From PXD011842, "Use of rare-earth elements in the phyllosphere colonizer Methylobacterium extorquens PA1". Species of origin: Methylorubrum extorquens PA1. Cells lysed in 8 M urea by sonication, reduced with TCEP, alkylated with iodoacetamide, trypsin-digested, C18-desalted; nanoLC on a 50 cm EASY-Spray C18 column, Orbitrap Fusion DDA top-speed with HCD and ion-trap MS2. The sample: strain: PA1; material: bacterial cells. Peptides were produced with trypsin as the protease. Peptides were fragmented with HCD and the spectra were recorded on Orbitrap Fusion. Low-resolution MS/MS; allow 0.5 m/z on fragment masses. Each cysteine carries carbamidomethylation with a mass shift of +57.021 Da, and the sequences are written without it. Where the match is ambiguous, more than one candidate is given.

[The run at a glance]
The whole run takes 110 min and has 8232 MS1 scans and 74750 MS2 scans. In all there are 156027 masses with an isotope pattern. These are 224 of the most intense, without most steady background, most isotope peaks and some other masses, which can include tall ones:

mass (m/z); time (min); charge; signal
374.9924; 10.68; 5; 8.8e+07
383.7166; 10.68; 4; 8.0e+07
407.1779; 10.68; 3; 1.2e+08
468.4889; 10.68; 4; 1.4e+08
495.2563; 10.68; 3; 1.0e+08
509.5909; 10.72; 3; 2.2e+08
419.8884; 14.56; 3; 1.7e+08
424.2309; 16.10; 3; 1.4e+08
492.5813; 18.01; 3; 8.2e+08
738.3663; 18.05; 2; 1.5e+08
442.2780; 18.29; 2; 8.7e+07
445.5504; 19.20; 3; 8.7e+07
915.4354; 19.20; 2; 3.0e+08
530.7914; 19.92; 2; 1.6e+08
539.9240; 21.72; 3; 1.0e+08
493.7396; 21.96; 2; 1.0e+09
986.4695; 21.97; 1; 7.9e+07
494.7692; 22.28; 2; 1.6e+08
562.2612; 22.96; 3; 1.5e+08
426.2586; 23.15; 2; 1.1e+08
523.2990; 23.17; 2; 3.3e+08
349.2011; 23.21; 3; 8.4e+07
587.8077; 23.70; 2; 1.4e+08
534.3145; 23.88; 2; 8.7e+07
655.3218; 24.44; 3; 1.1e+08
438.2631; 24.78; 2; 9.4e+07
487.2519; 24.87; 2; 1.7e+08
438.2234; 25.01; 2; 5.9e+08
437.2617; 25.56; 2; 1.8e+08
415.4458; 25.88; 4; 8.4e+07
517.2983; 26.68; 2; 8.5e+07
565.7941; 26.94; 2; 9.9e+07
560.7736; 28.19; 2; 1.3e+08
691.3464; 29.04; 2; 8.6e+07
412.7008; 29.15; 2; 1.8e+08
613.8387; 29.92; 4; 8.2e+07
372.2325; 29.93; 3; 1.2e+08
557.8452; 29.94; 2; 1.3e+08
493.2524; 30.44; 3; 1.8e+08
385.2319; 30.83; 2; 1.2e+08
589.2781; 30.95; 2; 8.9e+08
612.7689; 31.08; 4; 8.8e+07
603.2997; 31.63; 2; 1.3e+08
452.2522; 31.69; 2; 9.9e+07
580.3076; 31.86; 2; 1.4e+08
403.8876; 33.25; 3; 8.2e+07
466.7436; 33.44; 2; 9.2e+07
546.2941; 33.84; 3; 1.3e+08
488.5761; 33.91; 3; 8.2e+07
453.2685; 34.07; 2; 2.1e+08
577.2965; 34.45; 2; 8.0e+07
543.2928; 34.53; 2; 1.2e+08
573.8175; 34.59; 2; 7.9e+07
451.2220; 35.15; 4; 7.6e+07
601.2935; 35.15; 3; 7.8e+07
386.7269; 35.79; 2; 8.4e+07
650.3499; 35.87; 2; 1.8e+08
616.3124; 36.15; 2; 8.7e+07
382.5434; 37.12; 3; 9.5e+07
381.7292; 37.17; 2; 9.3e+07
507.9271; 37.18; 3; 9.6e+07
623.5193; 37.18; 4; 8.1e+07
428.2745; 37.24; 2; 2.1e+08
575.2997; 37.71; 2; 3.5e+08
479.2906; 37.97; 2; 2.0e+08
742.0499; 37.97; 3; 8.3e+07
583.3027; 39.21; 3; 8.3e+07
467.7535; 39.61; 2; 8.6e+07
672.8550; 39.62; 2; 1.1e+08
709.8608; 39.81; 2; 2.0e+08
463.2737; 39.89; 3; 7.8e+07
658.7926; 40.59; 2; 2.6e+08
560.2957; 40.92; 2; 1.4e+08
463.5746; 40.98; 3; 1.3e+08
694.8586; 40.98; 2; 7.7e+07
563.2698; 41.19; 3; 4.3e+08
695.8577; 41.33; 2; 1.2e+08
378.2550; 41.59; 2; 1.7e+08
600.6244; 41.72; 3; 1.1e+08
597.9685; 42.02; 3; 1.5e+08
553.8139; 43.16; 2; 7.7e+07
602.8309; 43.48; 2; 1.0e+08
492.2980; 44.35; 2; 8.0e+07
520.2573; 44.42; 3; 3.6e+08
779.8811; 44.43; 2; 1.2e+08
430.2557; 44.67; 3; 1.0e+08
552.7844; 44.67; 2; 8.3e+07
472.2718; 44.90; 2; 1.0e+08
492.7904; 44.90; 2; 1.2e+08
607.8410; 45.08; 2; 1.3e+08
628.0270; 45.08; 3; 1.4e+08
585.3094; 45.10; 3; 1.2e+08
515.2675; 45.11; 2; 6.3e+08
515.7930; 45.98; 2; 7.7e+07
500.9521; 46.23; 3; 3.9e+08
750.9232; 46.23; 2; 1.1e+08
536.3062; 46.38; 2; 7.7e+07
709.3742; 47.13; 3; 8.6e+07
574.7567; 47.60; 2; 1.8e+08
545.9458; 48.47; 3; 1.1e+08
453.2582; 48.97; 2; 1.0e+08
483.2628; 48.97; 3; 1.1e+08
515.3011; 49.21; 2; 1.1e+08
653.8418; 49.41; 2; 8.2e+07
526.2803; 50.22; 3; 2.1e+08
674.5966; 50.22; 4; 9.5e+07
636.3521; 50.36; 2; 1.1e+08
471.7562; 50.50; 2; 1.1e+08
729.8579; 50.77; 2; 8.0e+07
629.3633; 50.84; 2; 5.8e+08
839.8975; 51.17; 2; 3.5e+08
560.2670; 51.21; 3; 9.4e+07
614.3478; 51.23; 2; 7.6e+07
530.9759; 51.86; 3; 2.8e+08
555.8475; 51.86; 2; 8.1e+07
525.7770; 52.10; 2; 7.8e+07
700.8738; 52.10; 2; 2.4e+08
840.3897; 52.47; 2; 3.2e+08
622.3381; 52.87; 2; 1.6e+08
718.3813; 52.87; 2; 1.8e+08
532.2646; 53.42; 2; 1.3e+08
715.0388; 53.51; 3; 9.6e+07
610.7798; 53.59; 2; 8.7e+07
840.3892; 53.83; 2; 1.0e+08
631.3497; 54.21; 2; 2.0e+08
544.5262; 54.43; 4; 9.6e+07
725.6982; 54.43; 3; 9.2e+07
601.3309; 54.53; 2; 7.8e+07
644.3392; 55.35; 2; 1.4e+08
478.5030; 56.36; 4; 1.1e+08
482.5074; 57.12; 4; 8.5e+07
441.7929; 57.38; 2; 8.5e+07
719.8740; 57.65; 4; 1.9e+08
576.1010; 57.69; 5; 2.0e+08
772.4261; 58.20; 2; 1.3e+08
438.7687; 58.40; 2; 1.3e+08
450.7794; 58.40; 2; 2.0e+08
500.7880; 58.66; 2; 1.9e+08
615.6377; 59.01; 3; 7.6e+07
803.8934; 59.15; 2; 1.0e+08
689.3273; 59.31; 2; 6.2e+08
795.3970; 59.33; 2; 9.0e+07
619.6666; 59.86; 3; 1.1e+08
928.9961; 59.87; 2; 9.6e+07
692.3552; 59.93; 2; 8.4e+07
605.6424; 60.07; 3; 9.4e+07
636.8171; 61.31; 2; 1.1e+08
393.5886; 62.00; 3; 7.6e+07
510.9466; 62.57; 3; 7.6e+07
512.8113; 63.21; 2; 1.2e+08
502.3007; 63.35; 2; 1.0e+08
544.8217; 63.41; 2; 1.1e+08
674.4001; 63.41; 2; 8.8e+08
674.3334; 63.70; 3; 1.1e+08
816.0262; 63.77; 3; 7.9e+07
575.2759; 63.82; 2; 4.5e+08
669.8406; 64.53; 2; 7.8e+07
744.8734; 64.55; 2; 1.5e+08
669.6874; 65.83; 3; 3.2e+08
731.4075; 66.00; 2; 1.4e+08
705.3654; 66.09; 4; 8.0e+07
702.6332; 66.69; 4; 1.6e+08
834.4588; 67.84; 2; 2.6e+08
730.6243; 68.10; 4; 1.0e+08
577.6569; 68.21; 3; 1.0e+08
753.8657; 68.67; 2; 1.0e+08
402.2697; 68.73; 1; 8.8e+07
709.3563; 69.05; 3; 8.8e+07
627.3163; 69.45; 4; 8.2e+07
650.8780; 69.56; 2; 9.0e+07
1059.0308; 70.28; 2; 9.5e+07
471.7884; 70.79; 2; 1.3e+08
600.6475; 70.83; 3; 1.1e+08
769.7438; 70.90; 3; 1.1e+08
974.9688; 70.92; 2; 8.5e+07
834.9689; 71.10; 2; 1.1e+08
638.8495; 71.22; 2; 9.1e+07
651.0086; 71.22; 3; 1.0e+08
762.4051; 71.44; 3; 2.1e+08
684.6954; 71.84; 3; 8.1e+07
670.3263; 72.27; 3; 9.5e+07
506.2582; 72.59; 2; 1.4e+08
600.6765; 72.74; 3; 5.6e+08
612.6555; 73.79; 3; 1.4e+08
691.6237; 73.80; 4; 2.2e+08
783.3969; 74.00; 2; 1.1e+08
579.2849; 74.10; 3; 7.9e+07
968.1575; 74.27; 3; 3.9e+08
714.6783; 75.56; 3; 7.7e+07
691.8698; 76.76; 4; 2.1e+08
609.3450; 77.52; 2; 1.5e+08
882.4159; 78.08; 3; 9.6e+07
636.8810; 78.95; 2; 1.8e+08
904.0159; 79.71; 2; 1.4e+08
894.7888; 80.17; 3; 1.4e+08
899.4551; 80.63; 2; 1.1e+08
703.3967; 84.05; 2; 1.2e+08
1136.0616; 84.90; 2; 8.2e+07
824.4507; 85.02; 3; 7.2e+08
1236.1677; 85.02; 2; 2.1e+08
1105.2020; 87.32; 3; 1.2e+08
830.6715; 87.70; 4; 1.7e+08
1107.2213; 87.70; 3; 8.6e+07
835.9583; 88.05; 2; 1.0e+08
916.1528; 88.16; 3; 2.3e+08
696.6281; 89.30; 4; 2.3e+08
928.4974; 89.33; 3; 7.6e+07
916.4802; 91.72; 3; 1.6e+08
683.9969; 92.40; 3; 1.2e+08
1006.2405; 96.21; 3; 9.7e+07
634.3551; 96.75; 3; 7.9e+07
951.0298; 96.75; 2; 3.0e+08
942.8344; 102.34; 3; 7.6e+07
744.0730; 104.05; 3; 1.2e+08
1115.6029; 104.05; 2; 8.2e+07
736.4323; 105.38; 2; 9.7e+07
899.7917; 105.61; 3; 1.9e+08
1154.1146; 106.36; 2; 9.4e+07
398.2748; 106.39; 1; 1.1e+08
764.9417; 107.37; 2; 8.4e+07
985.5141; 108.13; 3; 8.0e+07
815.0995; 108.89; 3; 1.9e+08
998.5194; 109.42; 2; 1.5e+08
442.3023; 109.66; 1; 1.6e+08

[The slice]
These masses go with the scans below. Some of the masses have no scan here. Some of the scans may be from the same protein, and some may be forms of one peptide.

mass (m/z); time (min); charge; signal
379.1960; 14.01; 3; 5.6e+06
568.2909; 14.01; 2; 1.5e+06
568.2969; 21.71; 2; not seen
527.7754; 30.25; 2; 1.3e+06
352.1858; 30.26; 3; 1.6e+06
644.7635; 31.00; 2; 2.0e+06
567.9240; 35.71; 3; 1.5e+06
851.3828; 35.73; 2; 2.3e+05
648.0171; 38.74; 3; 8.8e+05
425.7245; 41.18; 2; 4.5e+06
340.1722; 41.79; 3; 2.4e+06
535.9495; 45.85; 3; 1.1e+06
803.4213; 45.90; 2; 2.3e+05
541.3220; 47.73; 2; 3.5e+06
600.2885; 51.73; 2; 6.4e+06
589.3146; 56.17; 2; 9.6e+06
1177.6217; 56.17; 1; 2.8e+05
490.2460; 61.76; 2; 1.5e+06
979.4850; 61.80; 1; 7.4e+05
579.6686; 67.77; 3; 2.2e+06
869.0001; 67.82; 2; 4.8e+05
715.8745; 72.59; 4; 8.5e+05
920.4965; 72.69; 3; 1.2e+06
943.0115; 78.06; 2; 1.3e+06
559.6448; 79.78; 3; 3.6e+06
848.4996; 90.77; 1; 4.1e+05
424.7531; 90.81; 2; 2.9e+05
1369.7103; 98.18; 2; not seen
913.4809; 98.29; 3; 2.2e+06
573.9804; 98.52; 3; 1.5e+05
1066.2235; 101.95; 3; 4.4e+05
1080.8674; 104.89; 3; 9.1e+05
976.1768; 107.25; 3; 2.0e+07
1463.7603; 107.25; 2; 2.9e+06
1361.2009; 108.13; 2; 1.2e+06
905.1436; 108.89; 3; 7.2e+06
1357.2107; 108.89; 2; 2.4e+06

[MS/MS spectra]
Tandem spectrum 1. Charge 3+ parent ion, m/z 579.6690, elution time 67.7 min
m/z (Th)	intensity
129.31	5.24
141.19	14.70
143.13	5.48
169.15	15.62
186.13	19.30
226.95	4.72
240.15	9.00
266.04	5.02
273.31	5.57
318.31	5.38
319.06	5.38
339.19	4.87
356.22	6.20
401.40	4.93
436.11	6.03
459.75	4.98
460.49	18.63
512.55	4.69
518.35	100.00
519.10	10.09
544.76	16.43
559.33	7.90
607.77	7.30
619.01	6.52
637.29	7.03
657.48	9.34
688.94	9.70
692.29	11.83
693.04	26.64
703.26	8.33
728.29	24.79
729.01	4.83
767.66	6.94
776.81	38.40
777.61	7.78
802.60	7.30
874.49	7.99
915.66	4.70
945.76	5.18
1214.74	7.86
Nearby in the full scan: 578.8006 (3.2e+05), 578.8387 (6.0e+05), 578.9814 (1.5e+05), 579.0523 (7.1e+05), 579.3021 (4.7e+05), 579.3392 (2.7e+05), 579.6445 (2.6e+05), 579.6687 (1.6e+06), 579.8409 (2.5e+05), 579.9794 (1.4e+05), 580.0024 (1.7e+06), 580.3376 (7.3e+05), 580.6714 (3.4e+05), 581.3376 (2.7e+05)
Marked peaks: 318.31 is y3, 559.33 is y5, 802.60 is y7, 915.66 is y8, 607.77 is y11++, 728.29 is y14++, 776.81 is y15++, 518.35 is y15+++, 186.13 is b2, 767.66 is y15-H2O++, 169.15 is b2-NH3, 266.04 is b3-NH3, 692.29 is y13++ or b8-NH3
Rank 1: ANPAAVNALLKDKLGIE
Match confidence: high, 99%
Protein: Aspartyl/glutamyl-tRNA(Asn/Gln) amidotransferase subunit B (gatB, A9VWZ8, Methylorubrum extorquens)

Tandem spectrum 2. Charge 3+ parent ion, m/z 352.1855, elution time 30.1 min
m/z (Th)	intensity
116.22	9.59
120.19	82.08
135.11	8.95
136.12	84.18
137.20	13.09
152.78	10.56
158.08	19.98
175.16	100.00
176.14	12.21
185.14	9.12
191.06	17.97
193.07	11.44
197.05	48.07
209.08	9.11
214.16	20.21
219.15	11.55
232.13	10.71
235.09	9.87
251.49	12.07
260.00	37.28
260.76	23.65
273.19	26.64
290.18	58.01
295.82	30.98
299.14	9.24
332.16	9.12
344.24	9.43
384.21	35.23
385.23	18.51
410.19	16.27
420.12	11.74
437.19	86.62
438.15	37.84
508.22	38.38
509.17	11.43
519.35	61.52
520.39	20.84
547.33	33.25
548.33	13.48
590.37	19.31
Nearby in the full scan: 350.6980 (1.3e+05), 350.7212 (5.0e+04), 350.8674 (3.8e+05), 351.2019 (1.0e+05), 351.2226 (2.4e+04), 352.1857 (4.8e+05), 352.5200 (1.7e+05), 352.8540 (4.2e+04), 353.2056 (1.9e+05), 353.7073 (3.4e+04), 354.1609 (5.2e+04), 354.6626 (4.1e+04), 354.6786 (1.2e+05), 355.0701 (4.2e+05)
Marked peaks: 175.16 is y1, 290.18 is y2, 437.19 is y3, 219.15 is y3++, 508.22 is y4, 214.16 is b2, 384.21 is b4, 547.33 is b5, 158.08 is y1-NH3, 273.19 is y2-NH3, 120.19 is imm F, 136.12 is imm Y, 509.17 is y4 M+1, 548.33 is b5 M+1
Rank 1: GRLGYAFDR
Match confidence: high, 99%
Protein: Porin family protein (KEC54_16105, A0A1P8QT12, Methylorubrum extorquens)

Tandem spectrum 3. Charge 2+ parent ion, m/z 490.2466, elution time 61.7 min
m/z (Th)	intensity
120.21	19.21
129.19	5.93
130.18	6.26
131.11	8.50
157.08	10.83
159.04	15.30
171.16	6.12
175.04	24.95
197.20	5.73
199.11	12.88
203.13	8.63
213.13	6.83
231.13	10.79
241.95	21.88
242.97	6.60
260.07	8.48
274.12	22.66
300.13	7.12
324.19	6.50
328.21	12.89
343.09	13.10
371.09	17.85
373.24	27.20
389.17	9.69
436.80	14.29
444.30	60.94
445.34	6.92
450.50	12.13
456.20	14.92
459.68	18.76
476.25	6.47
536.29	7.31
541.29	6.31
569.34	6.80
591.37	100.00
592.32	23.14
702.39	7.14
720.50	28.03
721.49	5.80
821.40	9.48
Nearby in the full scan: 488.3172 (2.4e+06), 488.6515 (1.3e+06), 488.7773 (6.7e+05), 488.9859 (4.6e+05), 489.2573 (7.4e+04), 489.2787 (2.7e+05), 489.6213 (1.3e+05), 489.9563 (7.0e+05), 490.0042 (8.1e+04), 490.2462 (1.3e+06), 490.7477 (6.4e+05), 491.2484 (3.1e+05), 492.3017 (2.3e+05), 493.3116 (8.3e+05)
Marked peaks: 175.04 is y1, 274.12 is y2, 373.24 is y3, 444.30 is y4, 591.37 is y5, 720.50 is y6, 821.40 is y7, 159.04 is b1, 260.07 is b2, 389.17 is b3, 536.29 is b4, 157.08 is y1-H2O, 702.39 is y6-H2O, 371.09 is b3-H2O, 131.11 is a1, 120.21 is imm F, 445.34 is y4 M+1, 592.32 is y5 M+1, 721.49 is y6 M+1
Rank 1: [Carbamyl]-DTEFAVVR
Match confidence: fairly high, 90%
Protein: Porin family protein (KEC54_16105, A0A1P8QT12, Methylorubrum extorquens)

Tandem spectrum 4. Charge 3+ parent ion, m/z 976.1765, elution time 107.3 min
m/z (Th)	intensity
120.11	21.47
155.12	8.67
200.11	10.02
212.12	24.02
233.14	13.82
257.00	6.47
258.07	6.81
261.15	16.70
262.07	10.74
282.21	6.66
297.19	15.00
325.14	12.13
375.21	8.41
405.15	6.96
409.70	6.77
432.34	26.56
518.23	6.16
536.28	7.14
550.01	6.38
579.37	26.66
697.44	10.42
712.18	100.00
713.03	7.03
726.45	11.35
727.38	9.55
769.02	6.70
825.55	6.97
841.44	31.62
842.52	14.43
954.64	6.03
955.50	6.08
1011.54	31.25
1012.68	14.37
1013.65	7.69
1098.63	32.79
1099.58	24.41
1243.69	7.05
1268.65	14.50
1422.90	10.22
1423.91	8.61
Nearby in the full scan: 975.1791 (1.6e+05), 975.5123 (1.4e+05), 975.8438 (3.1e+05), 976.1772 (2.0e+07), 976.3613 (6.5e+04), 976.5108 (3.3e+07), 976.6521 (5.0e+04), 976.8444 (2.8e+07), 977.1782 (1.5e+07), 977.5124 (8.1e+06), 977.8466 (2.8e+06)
Marked peaks: 375.21 is y3, 432.34 is y4, 579.37 is y5, 726.45 is y6, 841.44 is y7, 954.64 is y8, 1011.54 is y9, 1098.63 is y10, 550.01 is y10++, 1268.65 is y12, 1422.90 is y14, 712.18 is y14++, 769.02 is y15++, 261.15 is b2, 536.28 is b5, 1243.69 is b12, 518.23 is b5-H2O, 233.14 is a2, 120.11 is imm F, 1012.68 is y9 M+1, 1099.58 is y10 M+1, 1423.91 is y14 M+1
Rank 1: FLSTSPLAAQQVFNPGGLSGLDFFGTVR
Match confidence: high, 99%
Protein: Porin family protein (KEC54_16105, A0A1P8QT12, Methylorubrum extorquens)

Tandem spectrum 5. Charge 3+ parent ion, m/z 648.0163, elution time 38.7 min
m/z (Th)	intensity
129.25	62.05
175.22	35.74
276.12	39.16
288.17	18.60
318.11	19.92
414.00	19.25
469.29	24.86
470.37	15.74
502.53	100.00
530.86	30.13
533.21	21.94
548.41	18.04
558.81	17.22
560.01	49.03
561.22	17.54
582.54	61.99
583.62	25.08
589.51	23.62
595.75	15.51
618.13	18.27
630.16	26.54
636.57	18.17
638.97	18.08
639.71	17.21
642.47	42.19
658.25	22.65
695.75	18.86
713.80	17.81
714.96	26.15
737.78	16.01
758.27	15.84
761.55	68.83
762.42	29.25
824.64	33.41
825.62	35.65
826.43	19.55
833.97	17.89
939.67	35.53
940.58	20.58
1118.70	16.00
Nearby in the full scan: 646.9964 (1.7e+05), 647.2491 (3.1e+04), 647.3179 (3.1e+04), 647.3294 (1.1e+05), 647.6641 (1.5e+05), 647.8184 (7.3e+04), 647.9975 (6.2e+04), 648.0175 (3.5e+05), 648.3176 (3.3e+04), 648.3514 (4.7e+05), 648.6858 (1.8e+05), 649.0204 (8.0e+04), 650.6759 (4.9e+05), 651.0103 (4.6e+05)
Marked peaks: 175.22 is y1, 276.12 is y2, 761.55 is y6, 502.53 is y9++, 1118.70 is y10, 560.01 is y10++, 737.78 is y13++, 469.29 is b4, 582.54 is b5, 824.64 is b7, 939.67 is b8, 833.97 is b15++, 638.97 is b12-H2O++, 129.25 is a1, 642.47 is p-H2O+++, 583.62 is b5 M+1, 762.42 is y6 M+1, 940.58 is b8 M+1
Rank 1: RQIAILEDGGKIDQETR
Match confidence: high, 99%
Protein: Aspartyl/glutamyl-tRNA(Asn/Gln) amidotransferase subunit B (gatB, A9VWZ8, Methylorubrum extorquens)

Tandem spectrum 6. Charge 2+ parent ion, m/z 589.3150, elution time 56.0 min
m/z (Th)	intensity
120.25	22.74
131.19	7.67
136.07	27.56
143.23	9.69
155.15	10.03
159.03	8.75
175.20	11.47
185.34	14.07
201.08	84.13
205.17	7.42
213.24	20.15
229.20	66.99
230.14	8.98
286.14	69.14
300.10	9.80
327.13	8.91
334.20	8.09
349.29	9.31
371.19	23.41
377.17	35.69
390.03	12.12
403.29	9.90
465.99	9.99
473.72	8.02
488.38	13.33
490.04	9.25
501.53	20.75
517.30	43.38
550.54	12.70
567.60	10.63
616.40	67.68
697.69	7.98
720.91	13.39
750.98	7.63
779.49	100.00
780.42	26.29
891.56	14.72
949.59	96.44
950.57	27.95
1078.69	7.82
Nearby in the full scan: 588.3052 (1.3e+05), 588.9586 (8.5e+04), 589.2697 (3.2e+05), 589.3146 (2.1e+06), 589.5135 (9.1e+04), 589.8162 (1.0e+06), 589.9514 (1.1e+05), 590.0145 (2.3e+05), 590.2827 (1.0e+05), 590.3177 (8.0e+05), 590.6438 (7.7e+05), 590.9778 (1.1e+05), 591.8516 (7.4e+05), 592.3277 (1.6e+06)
Marked peaks: 175.20 is y1, 403.29 is y3, 517.30 is y4, 616.40 is y5, 779.49 is y6, 949.59 is y8, 1078.69 is y9, 229.20 is b2, 286.14 is b3, 201.08 is a2, 136.07 is imm Y, 780.42 is y6 M+1, 950.57 is y8 M+1
Rank 1: VEGLYVNLDR
Match confidence: high, 99%
Protein: Porin family protein (KEC54_16105, A0A1P8QT12, Methylorubrum extorquens)

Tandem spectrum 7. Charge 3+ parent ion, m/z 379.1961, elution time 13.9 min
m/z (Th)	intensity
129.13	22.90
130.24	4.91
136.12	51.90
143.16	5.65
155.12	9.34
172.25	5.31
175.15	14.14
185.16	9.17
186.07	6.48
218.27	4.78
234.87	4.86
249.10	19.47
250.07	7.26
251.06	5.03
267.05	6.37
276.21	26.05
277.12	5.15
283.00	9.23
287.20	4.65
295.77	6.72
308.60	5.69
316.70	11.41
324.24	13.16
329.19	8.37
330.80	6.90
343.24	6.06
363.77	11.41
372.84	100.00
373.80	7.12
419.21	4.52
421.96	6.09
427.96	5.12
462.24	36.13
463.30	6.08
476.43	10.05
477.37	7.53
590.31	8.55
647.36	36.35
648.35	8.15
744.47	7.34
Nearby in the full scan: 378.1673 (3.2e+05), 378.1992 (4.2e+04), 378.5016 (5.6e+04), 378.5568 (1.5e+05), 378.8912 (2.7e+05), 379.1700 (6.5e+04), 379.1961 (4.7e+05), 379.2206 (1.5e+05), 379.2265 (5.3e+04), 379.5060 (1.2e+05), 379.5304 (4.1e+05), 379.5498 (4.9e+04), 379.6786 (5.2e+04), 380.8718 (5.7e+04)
Marked peaks: 175.15 is y1, 276.21 is y2, 462.24 is y4, 590.31 is y5, 295.77 is y5++, 647.36 is y6, 324.24 is y6++, 744.47 is y7, 372.84 is y7++, 363.77 is y7-H2O++, 249.10 is a2 or y7+++, 136.12 is imm Y, 463.30 is y4 M+1, 648.35 is y6 M+1
Rank 1: LYDPGKGETR
Match confidence: high, 99%
Protein: Aspartyl/glutamyl-tRNA(Asn/Gln) amidotransferase subunit B (gatB, A9VWZ8, Methylorubrum extorquens)

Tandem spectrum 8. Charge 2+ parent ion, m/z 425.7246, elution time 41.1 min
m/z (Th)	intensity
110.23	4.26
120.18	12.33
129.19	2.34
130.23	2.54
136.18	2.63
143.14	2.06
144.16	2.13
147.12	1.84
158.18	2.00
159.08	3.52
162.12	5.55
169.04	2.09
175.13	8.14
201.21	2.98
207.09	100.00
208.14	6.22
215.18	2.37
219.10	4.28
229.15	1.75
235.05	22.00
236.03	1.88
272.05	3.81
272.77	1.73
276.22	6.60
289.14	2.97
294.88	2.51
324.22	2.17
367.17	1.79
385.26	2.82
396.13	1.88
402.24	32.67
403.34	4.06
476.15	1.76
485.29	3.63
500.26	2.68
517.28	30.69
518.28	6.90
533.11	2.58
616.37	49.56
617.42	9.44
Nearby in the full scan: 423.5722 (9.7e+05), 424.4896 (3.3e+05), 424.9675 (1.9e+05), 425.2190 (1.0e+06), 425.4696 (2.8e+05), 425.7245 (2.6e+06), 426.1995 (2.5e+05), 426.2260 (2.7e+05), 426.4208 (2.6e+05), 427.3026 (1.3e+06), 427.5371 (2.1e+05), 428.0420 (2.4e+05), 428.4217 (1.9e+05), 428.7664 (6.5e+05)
Marked peaks: 175.13 is y1, 289.14 is y2, 402.24 is y3, 517.28 is y4, 616.37 is y5, 235.05 is b2, 158.18 is y1-NH3, 272.05 is y2-NH3, 385.26 is y3-NH3, 500.26 is y4-NH3, 207.09 is a2, 120.18 is imm F, 403.34 is y3 M+1, 518.28 is y4 M+1, 617.42 is y5 M+1
Rank 1: SFVDLNR
Match confidence: high, 99%
Protein: Aspartyl/glutamyl-tRNA(Asn/Gln) amidotransferase subunit B (gatB, A9VWZ8, Methylorubrum extorquens)

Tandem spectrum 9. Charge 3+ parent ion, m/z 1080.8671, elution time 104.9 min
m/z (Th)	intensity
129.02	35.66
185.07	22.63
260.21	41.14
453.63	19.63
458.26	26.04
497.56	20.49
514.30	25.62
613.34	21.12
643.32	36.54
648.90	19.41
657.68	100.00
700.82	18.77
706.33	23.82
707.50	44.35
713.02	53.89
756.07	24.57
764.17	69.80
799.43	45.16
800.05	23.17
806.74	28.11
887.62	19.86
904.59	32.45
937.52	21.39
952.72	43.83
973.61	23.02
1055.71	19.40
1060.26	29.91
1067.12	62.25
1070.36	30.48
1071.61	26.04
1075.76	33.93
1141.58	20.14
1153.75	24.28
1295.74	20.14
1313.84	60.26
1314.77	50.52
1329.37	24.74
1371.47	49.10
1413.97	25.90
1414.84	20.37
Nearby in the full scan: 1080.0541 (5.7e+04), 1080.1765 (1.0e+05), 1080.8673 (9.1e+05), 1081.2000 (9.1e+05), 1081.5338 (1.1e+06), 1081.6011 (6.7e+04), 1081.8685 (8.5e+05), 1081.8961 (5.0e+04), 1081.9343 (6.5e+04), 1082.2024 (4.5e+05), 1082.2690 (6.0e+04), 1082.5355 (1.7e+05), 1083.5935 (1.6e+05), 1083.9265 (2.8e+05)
Marked peaks: none made
Rank 1: unknown

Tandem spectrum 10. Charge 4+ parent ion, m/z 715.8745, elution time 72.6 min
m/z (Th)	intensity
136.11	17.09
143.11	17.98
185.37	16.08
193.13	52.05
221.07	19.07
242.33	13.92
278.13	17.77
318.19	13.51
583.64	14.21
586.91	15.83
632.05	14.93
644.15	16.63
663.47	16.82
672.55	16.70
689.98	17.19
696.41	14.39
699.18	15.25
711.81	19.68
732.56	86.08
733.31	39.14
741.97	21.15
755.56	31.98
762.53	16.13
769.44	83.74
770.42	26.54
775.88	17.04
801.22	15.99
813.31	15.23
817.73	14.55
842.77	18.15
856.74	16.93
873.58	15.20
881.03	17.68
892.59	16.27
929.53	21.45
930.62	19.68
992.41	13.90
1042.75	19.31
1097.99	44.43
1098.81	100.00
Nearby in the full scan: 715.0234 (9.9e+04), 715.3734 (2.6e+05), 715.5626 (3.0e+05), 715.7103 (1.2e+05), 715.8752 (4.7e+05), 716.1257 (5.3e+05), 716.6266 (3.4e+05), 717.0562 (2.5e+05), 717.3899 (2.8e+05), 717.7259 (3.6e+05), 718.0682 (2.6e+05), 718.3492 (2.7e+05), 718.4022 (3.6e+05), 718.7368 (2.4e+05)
Marked peaks: 672.55 is y6, 842.77 is y8, 929.53 is y9, 1042.75 is y10, 992.41 is y19++, 1097.99 is y21++, 732.56 is y21+++, 881.03 is y25+++, 221.07 is b2, 278.13 is b3, 193.13 is a2, 711.81 is p-H2O++++, 136.11 is imm Y
Rank 1: GYGFIQPDTGGKDVFVHISAVQQAGLR
Match confidence: fairly high, 90%
Protein: Cold-shock DNA-binding domain protein (Mchl_4315, B7L2P7, Methylorubrum extorquens)

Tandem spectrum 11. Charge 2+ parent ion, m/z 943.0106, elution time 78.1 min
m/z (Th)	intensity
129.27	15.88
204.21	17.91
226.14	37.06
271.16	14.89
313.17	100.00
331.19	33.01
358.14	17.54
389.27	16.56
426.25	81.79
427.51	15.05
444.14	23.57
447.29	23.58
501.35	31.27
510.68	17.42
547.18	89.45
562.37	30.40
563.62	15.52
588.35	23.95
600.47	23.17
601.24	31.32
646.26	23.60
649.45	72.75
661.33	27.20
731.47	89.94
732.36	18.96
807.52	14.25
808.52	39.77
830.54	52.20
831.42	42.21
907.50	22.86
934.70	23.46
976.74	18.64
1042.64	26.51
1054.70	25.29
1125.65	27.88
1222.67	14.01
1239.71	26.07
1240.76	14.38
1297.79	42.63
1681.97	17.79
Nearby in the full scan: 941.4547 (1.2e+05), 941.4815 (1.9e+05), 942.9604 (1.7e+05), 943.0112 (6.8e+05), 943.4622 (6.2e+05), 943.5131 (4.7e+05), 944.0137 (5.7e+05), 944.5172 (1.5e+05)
Marked peaks: 731.47 is y7, 830.54 is y8, 1042.64 is y10, 601.24 is y12++, 1297.79 is y13, 649.45 is y13++, 331.19 is b3, 444.14 is b4, 501.35 is b5, 588.35 is b6, 1125.65 is y11-H2O, 226.14 is b2-H2O, 313.17 is b3-H2O, 426.25 is b4-H2O, 732.36 is y7 M+1
Rank 1: [Carbamyl]-TVSIGSPGTVLVSGGQQVR
Match confidence: low, 40%
Protein: Porin family protein (KEC54_16105, A0A1P8QT12, Methylorubrum extorquens), if the peptide is right

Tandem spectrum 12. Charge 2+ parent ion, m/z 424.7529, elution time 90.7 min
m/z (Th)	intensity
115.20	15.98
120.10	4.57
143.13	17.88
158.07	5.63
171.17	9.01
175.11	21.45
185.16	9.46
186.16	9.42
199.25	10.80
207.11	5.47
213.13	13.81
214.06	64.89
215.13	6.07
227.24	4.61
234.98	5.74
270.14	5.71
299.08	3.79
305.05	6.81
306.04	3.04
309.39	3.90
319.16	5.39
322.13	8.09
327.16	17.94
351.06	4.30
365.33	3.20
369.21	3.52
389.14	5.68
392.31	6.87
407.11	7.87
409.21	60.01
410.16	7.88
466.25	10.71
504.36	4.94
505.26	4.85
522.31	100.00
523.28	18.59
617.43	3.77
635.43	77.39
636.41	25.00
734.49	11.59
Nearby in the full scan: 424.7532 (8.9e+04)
Marked peaks: 175.11 is y1, 322.13 is y2, 409.21 is y3, 522.31 is y4, 213.13 is b2, 327.16 is b3, 158.07 is y1-NH3, 504.36 is y4-H2O, 185.16 is a2, 120.10 is imm F, 410.16 is y3 M+1, 523.28 is y4 M+1
Rank 1: VINLSFR
Match confidence: high, 99%
Protein: Uncharacterized protein (KEC54_20000, A0AAX3WCE9, Methylorubrum extorquens)

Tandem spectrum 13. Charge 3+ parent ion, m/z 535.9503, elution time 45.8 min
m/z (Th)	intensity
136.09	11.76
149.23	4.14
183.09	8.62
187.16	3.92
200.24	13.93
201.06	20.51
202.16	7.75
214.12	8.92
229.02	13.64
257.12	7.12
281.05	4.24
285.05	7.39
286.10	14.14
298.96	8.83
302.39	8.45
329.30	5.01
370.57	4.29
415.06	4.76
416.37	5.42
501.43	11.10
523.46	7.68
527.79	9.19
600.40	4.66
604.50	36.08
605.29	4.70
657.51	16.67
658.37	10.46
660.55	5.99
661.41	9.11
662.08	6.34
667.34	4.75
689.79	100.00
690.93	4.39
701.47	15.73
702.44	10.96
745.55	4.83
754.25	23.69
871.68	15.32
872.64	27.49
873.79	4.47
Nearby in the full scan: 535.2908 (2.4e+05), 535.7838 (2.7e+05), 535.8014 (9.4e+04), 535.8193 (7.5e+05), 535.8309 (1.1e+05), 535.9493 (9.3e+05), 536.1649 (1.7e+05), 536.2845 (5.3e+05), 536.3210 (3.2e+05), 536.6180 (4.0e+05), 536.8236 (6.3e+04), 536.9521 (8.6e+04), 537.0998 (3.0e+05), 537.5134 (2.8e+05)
Marked peaks: 302.39 is y6++, 416.37 is y8++, 604.50 is y11++, 689.79 is y13++, 754.25 is y14++, 229.02 is b2, 286.10 is b3, 200.24 is b4++, 661.41 is b6, 214.12 is y2-H2O, 201.06 is a2, 136.09 is imm Y
Rank 1: VEGLYVNLDRGTGGR
Match confidence: high, 99%
Protein: Porin family protein (KEC54_16105, A0A1P8QT12, Methylorubrum extorquens)

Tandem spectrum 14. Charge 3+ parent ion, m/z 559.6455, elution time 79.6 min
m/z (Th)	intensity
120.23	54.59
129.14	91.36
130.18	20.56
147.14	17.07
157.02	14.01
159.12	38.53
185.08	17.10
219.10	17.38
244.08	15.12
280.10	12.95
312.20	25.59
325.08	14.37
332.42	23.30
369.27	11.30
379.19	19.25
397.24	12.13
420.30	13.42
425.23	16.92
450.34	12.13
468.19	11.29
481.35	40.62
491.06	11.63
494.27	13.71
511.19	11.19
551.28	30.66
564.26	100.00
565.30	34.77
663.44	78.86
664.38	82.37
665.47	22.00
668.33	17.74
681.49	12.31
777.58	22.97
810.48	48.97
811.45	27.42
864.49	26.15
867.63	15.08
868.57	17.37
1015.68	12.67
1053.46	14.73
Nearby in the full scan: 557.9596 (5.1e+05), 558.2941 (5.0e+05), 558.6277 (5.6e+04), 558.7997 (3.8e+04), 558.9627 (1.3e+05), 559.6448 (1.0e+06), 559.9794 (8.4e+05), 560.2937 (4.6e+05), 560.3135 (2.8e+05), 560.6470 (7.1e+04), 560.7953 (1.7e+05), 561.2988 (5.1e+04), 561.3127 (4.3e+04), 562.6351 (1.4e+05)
Marked peaks: 147.14 is y1, 379.19 is y3, 564.26 is y5, 663.44 is y6, 810.48 is y7, 1053.46 is y9, 681.49 is b7, 867.63 is b8, 129.14 is y1-H2O, 280.10 is b3-NH3, 494.27 is b5-NH3, 425.23 is b8-H2O++, 332.42 is b7-H2O++ or y6++, 120.23 is imm F, 159.12 is imm W, 565.30 is y5 M+1, 811.45 is y7 M+1
Rank 1: AKPTLLGWFVGQTMK
Match confidence: high, 99%
Protein: Aspartyl/glutamyl-tRNA(Asn/Gln) amidotransferase subunit B (gatB, A9VWZ8, Methylorubrum extorquens)

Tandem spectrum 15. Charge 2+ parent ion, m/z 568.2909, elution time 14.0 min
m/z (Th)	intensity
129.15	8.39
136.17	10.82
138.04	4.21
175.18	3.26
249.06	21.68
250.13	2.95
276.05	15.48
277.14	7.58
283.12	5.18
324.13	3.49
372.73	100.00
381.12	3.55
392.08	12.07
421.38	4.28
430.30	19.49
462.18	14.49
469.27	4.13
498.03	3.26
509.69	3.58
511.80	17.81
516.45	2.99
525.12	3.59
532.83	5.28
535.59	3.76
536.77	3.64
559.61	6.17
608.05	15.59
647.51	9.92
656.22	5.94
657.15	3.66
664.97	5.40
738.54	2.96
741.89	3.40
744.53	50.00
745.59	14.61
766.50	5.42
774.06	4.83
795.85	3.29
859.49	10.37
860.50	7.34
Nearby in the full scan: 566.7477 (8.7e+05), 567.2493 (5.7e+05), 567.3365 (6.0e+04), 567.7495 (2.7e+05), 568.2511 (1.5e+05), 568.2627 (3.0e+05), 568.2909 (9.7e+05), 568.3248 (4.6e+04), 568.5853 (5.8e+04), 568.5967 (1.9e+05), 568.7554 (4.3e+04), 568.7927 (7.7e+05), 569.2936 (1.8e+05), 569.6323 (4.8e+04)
Same neutral mass as scan 7, in a different charge state and at about the same time. The peaks in common include scan 7's y1, y2, y4, y6, y7 and y7++.
Marked peaks: 175.18 is y1, 276.05 is y2, 462.18 is y4, 647.51 is y6, 744.53 is y7, 372.73 is y7++, 859.49 is y8, 430.30 is y8++, 511.80 is y9++, 392.08 is b3, 656.22 is b6-H2O, 249.06 is a2, 136.17 is imm Y, 745.59 is y7 M+1
Rank 1: LYDPGKGETR
Match confidence: high, 99%
Protein: Aspartyl/glutamyl-tRNA(Asn/Gln) amidotransferase subunit B (gatB, A9VWZ8, Methylorubrum extorquens)

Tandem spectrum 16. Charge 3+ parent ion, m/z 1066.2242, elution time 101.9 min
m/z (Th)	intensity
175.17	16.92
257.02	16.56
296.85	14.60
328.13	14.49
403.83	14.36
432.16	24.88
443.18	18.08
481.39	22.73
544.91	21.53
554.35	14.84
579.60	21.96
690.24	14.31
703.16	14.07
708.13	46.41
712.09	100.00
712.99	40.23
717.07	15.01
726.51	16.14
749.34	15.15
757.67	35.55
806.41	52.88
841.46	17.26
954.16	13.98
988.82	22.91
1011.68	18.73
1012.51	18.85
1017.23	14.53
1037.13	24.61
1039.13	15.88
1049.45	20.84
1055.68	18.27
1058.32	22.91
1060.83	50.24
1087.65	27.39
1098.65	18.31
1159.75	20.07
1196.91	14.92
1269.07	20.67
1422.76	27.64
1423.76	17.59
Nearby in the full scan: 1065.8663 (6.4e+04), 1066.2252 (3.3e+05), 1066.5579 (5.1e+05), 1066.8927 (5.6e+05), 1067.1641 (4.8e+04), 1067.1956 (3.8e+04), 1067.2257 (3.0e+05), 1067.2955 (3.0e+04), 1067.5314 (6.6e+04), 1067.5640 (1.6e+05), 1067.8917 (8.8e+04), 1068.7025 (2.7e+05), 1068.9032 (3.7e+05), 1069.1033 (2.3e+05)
Against scan 4, this peptide measures about 270.14 Da heavier. Recurring here: that scan's y4, y6, y7, y9, y10, y14 and y14++. Moved by the same mass: that scan's b5 to 806.41 (b7 here).
Marked peaks: 175.17 is y1, 432.16 is y4, 726.51 is y6, 841.46 is y7, 1011.68 is y9, 1098.65 is y10, 1422.76 is y14, 712.09 is y14++, 1055.68 is y20++, 806.41 is b7, 403.83 is b7++, 1087.65 is b10, 708.13 is b13++, 757.67 is b14++, 1423.76 is y14 M+1
Rank 1: NRFLSTSPLAAQQVFNPGGLSGLDFFGTVR
Match confidence: fairly high, 90%
Protein: Porin family protein (KEC54_16105, A0A1P8QT12, Methylorubrum extorquens)

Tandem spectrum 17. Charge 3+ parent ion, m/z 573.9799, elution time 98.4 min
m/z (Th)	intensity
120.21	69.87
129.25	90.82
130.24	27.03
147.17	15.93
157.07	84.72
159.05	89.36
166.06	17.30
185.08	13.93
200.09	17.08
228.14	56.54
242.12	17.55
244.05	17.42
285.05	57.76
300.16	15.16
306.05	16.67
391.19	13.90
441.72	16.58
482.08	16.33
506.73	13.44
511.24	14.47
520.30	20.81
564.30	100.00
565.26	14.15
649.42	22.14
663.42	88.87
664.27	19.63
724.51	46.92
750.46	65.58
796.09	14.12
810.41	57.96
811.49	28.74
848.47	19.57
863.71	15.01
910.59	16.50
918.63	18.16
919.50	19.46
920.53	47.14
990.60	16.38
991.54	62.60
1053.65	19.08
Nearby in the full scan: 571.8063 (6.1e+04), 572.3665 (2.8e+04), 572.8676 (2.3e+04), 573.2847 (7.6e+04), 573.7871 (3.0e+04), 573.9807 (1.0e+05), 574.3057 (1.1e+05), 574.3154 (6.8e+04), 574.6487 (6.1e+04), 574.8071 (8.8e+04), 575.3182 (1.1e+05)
Marked peaks: none made
Rank 1: no confident match

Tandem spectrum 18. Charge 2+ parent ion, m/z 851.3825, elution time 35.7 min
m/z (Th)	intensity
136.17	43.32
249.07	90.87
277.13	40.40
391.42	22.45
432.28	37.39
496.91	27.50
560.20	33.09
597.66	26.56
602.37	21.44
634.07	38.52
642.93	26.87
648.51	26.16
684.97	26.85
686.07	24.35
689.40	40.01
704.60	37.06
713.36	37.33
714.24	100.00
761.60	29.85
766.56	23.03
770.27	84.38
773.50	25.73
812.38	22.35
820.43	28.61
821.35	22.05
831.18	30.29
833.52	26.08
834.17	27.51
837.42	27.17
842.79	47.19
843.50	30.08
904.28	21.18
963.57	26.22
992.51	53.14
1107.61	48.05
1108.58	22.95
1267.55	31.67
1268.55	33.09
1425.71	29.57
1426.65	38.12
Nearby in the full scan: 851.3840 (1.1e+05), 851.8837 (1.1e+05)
Marked peaks: 432.28 is y4, 560.20 is y5, 689.40 is y6, 820.43 is y7, 992.51 is y9, 496.91 is y9++, 1107.61 is y10, 1267.55 is y11, 684.97 is y12++, 1425.71 is y13, 713.36 is y13++, 770.27 is y14++, 277.13 is b2, 249.07 is a2, 842.79 is p-H2O++, 1108.58 is y10 M+1
Rank 1: YLGTCDGDMEKGSLR
Match confidence: high, 99%
Protein: Aspartyl/glutamyl-tRNA(Asn/Gln) amidotransferase subunit B (gatB, A9VWZ8, Methylorubrum extorquens)

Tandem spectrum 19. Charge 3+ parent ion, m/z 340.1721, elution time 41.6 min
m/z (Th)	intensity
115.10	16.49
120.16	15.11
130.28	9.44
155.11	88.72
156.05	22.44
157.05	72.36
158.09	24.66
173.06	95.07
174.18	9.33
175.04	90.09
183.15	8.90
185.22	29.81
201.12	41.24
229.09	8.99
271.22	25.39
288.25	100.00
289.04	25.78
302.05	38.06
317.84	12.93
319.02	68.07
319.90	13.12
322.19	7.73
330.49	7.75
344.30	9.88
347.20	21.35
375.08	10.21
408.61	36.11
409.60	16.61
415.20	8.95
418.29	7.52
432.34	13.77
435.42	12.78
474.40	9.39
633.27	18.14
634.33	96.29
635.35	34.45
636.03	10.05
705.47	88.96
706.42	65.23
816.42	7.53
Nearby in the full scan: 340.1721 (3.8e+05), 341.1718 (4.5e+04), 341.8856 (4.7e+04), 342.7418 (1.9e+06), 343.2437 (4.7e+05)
Marked peaks: none made
Rank 1: no confident match

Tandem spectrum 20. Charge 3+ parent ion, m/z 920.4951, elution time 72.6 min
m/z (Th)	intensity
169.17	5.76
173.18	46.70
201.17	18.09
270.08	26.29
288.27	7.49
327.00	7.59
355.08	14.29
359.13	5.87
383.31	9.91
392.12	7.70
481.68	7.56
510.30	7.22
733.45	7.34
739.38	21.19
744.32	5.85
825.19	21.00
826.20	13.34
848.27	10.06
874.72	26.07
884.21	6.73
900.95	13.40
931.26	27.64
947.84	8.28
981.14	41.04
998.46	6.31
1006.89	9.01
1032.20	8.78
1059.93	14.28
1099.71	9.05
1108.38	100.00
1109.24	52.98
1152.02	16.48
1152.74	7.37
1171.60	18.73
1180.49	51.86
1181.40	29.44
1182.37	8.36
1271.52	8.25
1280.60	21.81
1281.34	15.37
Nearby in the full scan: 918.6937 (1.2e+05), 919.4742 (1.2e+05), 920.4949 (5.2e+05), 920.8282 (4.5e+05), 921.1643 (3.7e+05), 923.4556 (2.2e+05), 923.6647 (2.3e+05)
Marked peaks: 825.19 is y15++, 874.72 is y16++, 931.26 is y17++, 1059.93 is y20++, 1108.38 is y21++, 739.38 is y21+++, 1152.02 is y22++, 1180.49 is y23++, 1280.60 is y25++, 201.17 is b2, 288.27 is b3, 270.08 is b3-H2O, 383.31 is b4-H2O, 173.18 is a2, 1171.60 is y23-NH3++ or y23-H2O++, 1271.52 is y25-H2O++ or y25-NH3++
Rank 1: TVSIGSPGTVLVSGGQQVRDTEFAVVR
Match confidence: fairly high, 90%
Protein: Porin family protein (KEC54_16105, A0A1P8QT12, Methylorubrum extorquens)

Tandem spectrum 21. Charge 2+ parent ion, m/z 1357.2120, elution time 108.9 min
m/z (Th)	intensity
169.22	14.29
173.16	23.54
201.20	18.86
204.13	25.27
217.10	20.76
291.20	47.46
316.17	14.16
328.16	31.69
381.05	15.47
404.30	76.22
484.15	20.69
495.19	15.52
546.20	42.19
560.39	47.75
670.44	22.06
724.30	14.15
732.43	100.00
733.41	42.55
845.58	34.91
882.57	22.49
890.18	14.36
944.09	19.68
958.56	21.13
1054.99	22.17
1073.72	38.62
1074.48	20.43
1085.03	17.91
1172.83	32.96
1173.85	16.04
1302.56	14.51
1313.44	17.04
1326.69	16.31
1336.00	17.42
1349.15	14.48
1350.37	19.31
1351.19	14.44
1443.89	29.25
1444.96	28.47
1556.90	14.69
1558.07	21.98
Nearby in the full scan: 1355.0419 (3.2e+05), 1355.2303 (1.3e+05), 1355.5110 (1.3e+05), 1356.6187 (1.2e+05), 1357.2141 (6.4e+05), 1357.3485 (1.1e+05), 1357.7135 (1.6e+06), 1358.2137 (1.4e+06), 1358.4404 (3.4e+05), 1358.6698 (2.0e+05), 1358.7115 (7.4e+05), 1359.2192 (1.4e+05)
Marked peaks: 204.13 is y2, 291.20 is y3, 404.30 is y4, 560.39 is y6, 732.43 is y8, 845.58 is y9, 958.56 is y10, 1073.72 is y11, 1172.83 is y12, 1443.89 is y15, 1556.90 is y16, 201.20 is b2, 546.20 is b5, 724.30 is b7-H2O, 882.57 is b9-H2O, 173.16 is a2, 733.41 is y8 M+1, 1173.85 is y12 M+1, 1444.96 is y15 M+1
Rank 1: SIEDTPVSAEQLGTIVDLIGDGVISGK
Match confidence: high, 99%
Protein: Aspartyl/glutamyl-tRNA(Asn/Gln) amidotransferase subunit B (gatB, A9VWZ8, Methylorubrum extorquens)

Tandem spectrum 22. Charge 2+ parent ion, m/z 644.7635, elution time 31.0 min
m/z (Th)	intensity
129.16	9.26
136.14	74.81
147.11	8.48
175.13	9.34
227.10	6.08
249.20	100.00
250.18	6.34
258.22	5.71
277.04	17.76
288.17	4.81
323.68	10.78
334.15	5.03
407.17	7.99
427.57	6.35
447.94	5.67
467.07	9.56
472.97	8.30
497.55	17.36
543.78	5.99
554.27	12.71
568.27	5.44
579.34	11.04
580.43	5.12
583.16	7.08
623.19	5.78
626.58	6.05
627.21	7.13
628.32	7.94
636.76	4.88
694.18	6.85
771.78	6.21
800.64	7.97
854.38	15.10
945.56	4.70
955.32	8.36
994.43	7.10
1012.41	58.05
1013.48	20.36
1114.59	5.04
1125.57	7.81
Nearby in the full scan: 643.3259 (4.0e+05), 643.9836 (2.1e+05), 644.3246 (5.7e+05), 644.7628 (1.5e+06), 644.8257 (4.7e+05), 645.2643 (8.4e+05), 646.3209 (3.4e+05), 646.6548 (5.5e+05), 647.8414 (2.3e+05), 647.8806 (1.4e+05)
Against scan 18, the neutral mass is about 413.24 Da lighter. Recurring here: scan 18's b2. Shifted by that mass: that scan's y5 to 147.11 (y1 here), y9 to 579.34 (y5 here), y10 to 694.18 (y6 here), y11 to 854.38 (y7 here), y13 to 1012.41 (y9 here).
Marked peaks: 147.11 is y1, 579.34 is y5, 694.18 is y6, 854.38 is y7, 427.57 is y7++, 955.32 is y8, 1012.41 is y9, 1125.57 is y10, 277.04 is b2, 334.15 is b3, 129.16 is y1-H2O, 258.22 is y2-H2O, 994.43 is y9-H2O, 554.27 is y10-H2O++, 249.20 is a2, 580.43 is y5 M+1
Rank 1: YLGTCDGDMEK
Match confidence: high, 99%
Protein: Aspartyl/glutamyl-tRNA(Asn/Gln) amidotransferase subunit B (gatB, A9VWZ8, Methylorubrum extorquens)

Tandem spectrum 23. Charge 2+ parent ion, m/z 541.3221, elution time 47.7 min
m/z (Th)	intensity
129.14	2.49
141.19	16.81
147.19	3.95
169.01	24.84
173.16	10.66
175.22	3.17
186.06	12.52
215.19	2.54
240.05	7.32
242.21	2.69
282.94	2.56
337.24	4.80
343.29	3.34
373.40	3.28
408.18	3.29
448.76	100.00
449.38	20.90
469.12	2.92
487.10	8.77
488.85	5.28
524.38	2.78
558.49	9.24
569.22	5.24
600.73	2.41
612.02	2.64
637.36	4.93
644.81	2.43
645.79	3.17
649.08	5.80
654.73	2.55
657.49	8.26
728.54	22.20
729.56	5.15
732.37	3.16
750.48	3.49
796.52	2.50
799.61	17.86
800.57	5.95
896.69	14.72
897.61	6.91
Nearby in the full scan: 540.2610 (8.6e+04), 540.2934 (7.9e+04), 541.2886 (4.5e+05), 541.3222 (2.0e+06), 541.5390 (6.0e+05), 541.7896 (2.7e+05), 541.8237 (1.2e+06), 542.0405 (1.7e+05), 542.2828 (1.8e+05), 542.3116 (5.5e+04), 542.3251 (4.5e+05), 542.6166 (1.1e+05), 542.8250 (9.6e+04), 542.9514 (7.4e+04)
Relative to scan 1, this peptide measures about 655.36 Da lighter. Recurring here: that scan's b2. Shifted by that mass, divided by the ion's charge: that scan's y7 to 147.19 (y1 here), y15++ to 448.76 (y9++ here).
Marked peaks: 147.19 is y1, 373.40 is y3, 558.49 is y5, 657.49 is y6, 728.54 is y7, 799.61 is y8, 896.69 is y9, 448.76 is y9++, 186.06 is b2, 524.38 is b6, 129.14 is y1-H2O, 242.21 is y2-H2O, 169.01 is b2-NH3, 337.24 is b4-NH3, 408.18 is b5-NH3, 729.56 is y7 M+1, 800.57 is y8 M+1, 897.61 is y9 M+1
Rank 1: ANPAAVNALLK
Match confidence: high, 99%
Protein: Aspartyl/glutamyl-tRNA(Asn/Gln) amidotransferase subunit B (gatB, A9VWZ8, Methylorubrum extorquens)

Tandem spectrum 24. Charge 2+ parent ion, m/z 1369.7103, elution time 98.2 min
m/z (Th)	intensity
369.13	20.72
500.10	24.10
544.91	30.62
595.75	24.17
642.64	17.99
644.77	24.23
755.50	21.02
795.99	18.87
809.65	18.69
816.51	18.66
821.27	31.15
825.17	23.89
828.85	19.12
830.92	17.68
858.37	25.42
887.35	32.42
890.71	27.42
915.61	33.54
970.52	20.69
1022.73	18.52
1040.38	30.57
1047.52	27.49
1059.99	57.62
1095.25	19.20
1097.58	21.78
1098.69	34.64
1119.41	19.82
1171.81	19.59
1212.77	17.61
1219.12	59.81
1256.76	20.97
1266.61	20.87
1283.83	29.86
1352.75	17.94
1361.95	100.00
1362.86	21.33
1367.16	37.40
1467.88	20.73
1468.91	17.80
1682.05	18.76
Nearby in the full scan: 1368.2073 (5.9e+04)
Marked peaks: 1283.83 is y12, 1467.88 is y14, 1682.05 is y16, 1097.58 is y22++, 915.61 is b9, 1266.61 is y12-NH3, 1040.38 is b11-NH3, 1468.91 is y14 M+1
Rank 1: QVTDTGAIEAAVDAIIAANPDKVEQAK
Match confidence: low, 60%
Protein: Aspartyl/glutamyl-tRNA(Asn/Gln) amidotransferase subunit B (gatB, A9VWZ8, Methylorubrum extorquens), if the peptide is right

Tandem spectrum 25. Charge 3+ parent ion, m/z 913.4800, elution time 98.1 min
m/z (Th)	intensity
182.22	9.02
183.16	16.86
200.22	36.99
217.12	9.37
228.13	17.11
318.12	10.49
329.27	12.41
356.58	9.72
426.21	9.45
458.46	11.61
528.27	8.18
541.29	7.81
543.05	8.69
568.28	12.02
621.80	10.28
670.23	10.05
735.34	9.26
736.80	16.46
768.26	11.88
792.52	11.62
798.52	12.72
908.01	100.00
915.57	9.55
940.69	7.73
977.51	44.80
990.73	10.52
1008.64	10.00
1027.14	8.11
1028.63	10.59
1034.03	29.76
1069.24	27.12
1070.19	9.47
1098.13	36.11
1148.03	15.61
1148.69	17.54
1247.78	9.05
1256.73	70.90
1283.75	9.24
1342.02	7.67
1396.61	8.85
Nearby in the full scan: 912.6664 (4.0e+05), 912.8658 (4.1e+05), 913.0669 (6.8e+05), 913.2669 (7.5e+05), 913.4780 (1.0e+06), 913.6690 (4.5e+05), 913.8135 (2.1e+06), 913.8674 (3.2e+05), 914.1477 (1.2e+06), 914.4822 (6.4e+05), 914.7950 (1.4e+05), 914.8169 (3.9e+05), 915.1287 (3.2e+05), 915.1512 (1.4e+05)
Marked peaks: 1028.63 is y9, 1283.75 is y12, 1396.61 is y13, 977.51 is y19++, 1034.03 is y20++, 1069.24 is y21++, 1148.03 is y23++, 228.13 is b2, 329.27 is b3, 915.57 is b9, 541.29 is y10-H2O++, 426.21 is b4-H2O, 528.27 is b5-NH3, 200.22 is a2 or y2-H2O
Rank 1: QVTDTGAIEAAVDAIIAANPDKVEQAK
Match confidence: fairly high, 90%
Protein: Aspartyl/glutamyl-tRNA(Asn/Gln) amidotransferase subunit B (gatB, A9VWZ8, Methylorubrum extorquens)

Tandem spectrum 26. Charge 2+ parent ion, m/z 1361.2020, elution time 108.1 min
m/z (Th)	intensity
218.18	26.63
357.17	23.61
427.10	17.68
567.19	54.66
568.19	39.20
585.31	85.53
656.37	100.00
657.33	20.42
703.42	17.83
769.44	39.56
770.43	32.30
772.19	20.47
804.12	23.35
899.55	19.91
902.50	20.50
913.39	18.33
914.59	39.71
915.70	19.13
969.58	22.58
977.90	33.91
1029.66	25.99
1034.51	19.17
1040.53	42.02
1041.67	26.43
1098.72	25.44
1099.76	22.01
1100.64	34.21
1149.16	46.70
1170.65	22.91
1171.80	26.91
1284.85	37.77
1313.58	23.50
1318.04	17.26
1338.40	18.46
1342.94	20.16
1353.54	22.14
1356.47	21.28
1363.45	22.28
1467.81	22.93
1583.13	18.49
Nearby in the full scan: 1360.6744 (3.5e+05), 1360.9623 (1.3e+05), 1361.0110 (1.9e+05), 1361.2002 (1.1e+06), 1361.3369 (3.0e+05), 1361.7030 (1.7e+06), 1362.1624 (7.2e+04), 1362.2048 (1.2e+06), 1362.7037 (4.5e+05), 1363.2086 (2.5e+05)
Marked peaks: 218.18 is y2, 914.59 is y8, 1170.65 is y11, 1467.81 is y14, 427.10 is b4, 585.31 is b6, 656.37 is b7, 769.44 is b8, 969.58 is b10, 1040.53 is b11, 567.19 is b6-H2O, 657.33 is b7 M+1, 915.70 is y8 M+1, 1041.67 is b11 M+1
Rank 1: [Gln->pyro-Glu]-QVTDTGAIEAAVDAIIAANPDKVEQAK
Match confidence: fairly high, 90%
Protein: Aspartyl/glutamyl-tRNA(Asn/Gln) amidotransferase subunit B (gatB, A9VWZ8, Methylorubrum extorquens)

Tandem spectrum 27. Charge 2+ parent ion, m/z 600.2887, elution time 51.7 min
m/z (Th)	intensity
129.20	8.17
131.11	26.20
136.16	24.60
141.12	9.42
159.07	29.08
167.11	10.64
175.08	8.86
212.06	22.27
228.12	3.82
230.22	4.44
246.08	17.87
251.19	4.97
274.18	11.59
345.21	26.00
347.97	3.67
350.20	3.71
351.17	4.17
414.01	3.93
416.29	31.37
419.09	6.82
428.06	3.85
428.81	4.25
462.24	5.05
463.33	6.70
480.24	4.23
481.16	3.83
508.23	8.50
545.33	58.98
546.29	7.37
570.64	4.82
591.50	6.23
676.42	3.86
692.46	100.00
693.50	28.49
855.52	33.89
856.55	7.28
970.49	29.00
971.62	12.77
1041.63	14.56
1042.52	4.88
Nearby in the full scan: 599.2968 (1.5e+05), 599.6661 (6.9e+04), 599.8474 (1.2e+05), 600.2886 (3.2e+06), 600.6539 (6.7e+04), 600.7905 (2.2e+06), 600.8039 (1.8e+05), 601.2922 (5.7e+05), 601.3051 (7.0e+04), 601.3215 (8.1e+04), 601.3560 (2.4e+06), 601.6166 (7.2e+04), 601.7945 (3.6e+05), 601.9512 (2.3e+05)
Marked peaks: 175.08 is y1, 246.08 is y2, 416.29 is y4, 545.33 is y5, 692.46 is y6, 855.52 is y7, 970.49 is y8, 1041.63 is y9, 159.07 is b2, 230.22 is b3, 508.23 is b5, 228.12 is y2-H2O, 141.12 is b2-H2O, 212.06 is b3-H2O, 131.11 is a2, 480.24 is a5, 345.21 is b4 or y3, 591.50 is p-H2O++, 136.16 is imm Y, 546.29 is y5 M+1, 693.50 is y6 M+1, 856.55 is y7 M+1, 971.62 is y8 M+1, 1042.52 is y9 M+1
Rank 1: ASADYFEAVAR
Match confidence: high, 99%
Protein: Aspartyl/glutamyl-tRNA(Asn/Gln) amidotransferase subunit B (gatB, A9VWZ8, Methylorubrum extorquens)

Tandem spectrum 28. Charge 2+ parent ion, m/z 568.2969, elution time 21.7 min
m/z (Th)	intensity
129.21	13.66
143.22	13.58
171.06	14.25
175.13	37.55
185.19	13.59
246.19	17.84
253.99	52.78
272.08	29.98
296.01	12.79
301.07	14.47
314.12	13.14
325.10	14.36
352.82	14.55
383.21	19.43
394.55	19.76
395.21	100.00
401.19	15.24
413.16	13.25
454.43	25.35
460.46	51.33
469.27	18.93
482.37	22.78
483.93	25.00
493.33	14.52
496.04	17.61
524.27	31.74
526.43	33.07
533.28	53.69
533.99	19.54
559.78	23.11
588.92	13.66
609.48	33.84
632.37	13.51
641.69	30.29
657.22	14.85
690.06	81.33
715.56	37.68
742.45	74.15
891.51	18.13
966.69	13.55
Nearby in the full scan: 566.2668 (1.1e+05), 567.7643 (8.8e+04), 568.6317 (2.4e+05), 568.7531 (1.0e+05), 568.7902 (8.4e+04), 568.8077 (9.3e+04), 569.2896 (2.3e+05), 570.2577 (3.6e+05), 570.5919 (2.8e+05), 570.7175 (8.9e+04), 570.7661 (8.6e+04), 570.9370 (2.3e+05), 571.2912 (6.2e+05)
Marked peaks: none made
Rank 1: unknown

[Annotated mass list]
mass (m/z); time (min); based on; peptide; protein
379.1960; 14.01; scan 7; LYDPGKGETR; gatB
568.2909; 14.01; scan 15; LYDPGKGETR; gatB
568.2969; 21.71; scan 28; unknown; -
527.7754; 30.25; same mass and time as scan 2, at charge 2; GRLGYAFDR; Porin family protein (A0A1P8QT12)
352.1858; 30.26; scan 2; GRLGYAFDR; Porin family protein (A0A1P8QT12)
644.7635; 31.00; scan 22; YLGTCDGDMEK; gatB
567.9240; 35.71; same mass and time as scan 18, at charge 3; YLGTCDGDMEKGSLR; gatB
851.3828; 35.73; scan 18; YLGTCDGDMEKGSLR; gatB
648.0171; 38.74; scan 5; RQIAILEDGGKIDQETR; gatB
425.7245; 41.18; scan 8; SFVDLNR; gatB
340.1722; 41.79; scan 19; unknown; -
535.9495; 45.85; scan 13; VEGLYVNLDRGTGGR; Porin family protein (A0A1P8QT12)
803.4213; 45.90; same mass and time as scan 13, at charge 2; VEGLYVNLDRGTGGR; Porin family protein (A0A1P8QT12)
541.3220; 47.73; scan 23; ANPAAVNALLK; gatB
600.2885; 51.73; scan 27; ASADYFEAVAR; gatB
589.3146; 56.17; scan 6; VEGLYVNLDR; Porin family protein (A0A1P8QT12)
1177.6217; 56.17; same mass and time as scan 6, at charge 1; VEGLYVNLDR; Porin family protein (A0A1P8QT12)
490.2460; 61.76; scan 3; [Carbamyl]-DTEFAVVR; Porin family protein (A0A1P8QT12)
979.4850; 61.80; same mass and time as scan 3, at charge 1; [Carbamyl]-DTEFAVVR; Porin family protein (A0A1P8QT12)
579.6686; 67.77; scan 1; ANPAAVNALLKDKLGIE; gatB
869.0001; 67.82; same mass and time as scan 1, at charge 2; ANPAAVNALLKDKLGIE; gatB
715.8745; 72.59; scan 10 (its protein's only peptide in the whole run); GYGFIQPDTGGKDVFVHISAVQQAGLR; Cold-shock DNA-binding domain protein (B7L2P7) (rests on one peptide)
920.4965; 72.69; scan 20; TVSIGSPGTVLVSGGQQVRDTEFAVVR; Porin family protein (A0A1P8QT12)
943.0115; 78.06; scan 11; [Carbamyl]-TVSIGSPGTVLVSGGQQVR (only a guess); Porin family protein (A0A1P8QT12), if the peptide is right
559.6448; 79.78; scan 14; AKPTLLGWFVGQTMK; gatB
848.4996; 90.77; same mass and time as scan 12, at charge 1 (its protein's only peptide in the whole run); VINLSFR; Uncharacterized protein (A0AAX3WCE9) (rests on one peptide)
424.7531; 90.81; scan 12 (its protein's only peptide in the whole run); VINLSFR; Uncharacterized protein (A0AAX3WCE9) (rests on one peptide)
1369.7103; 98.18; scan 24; QVTDTGAIEAAVDAIIAANPDKVEQAK (uncertain); gatB, if the peptide is right
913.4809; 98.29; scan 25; QVTDTGAIEAAVDAIIAANPDKVEQAK; gatB
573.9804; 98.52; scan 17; unknown; -
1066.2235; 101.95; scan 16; NRFLSTSPLAAQQVFNPGGLSGLDFFGTVR; Porin family protein (A0A1P8QT12)
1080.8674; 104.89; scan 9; unknown; -
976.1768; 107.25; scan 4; FLSTSPLAAQQVFNPGGLSGLDFFGTVR; Porin family protein (A0A1P8QT12)
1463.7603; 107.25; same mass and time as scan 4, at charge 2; FLSTSPLAAQQVFNPGGLSGLDFFGTVR; Porin family protein (A0A1P8QT12)
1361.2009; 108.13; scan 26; [Gln->pyro-Glu]-QVTDTGAIEAAVDAIIAANPDKVEQAK; gatB
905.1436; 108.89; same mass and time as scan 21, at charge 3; SIEDTPVSAEQLGTIVDLIGDGVISGK; gatB
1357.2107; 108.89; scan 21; SIEDTPVSAEQLGTIVDLIGDGVISGK; gatB

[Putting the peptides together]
- Scans 1, 5, 7, 8, 14, 15, 18, 21, 22, 23, 25, 26 and 27: 11 peptides of Aspartyl/glutamyl-tRNA(Asn/Gln) amidotransferase subunit B (gatB, A9VWZ8, Methylorubrum extorquens). These scans cover residues 155-161, 194-208, 247-273, 339-349, 374-400, 427-468 and 474-490 of its 490 residues. Scan 24 may belong here too.
- Scans 2, 3, 4, 6, 13, 16 and 20: 7 peptides of Porin family protein (KEC54_16105, A0A1P8QT12, Methylorubrum extorquens). These scans cover residues 131-169, 229-243 and 254-280 of its 290 residues. Scan 11 may belong here too.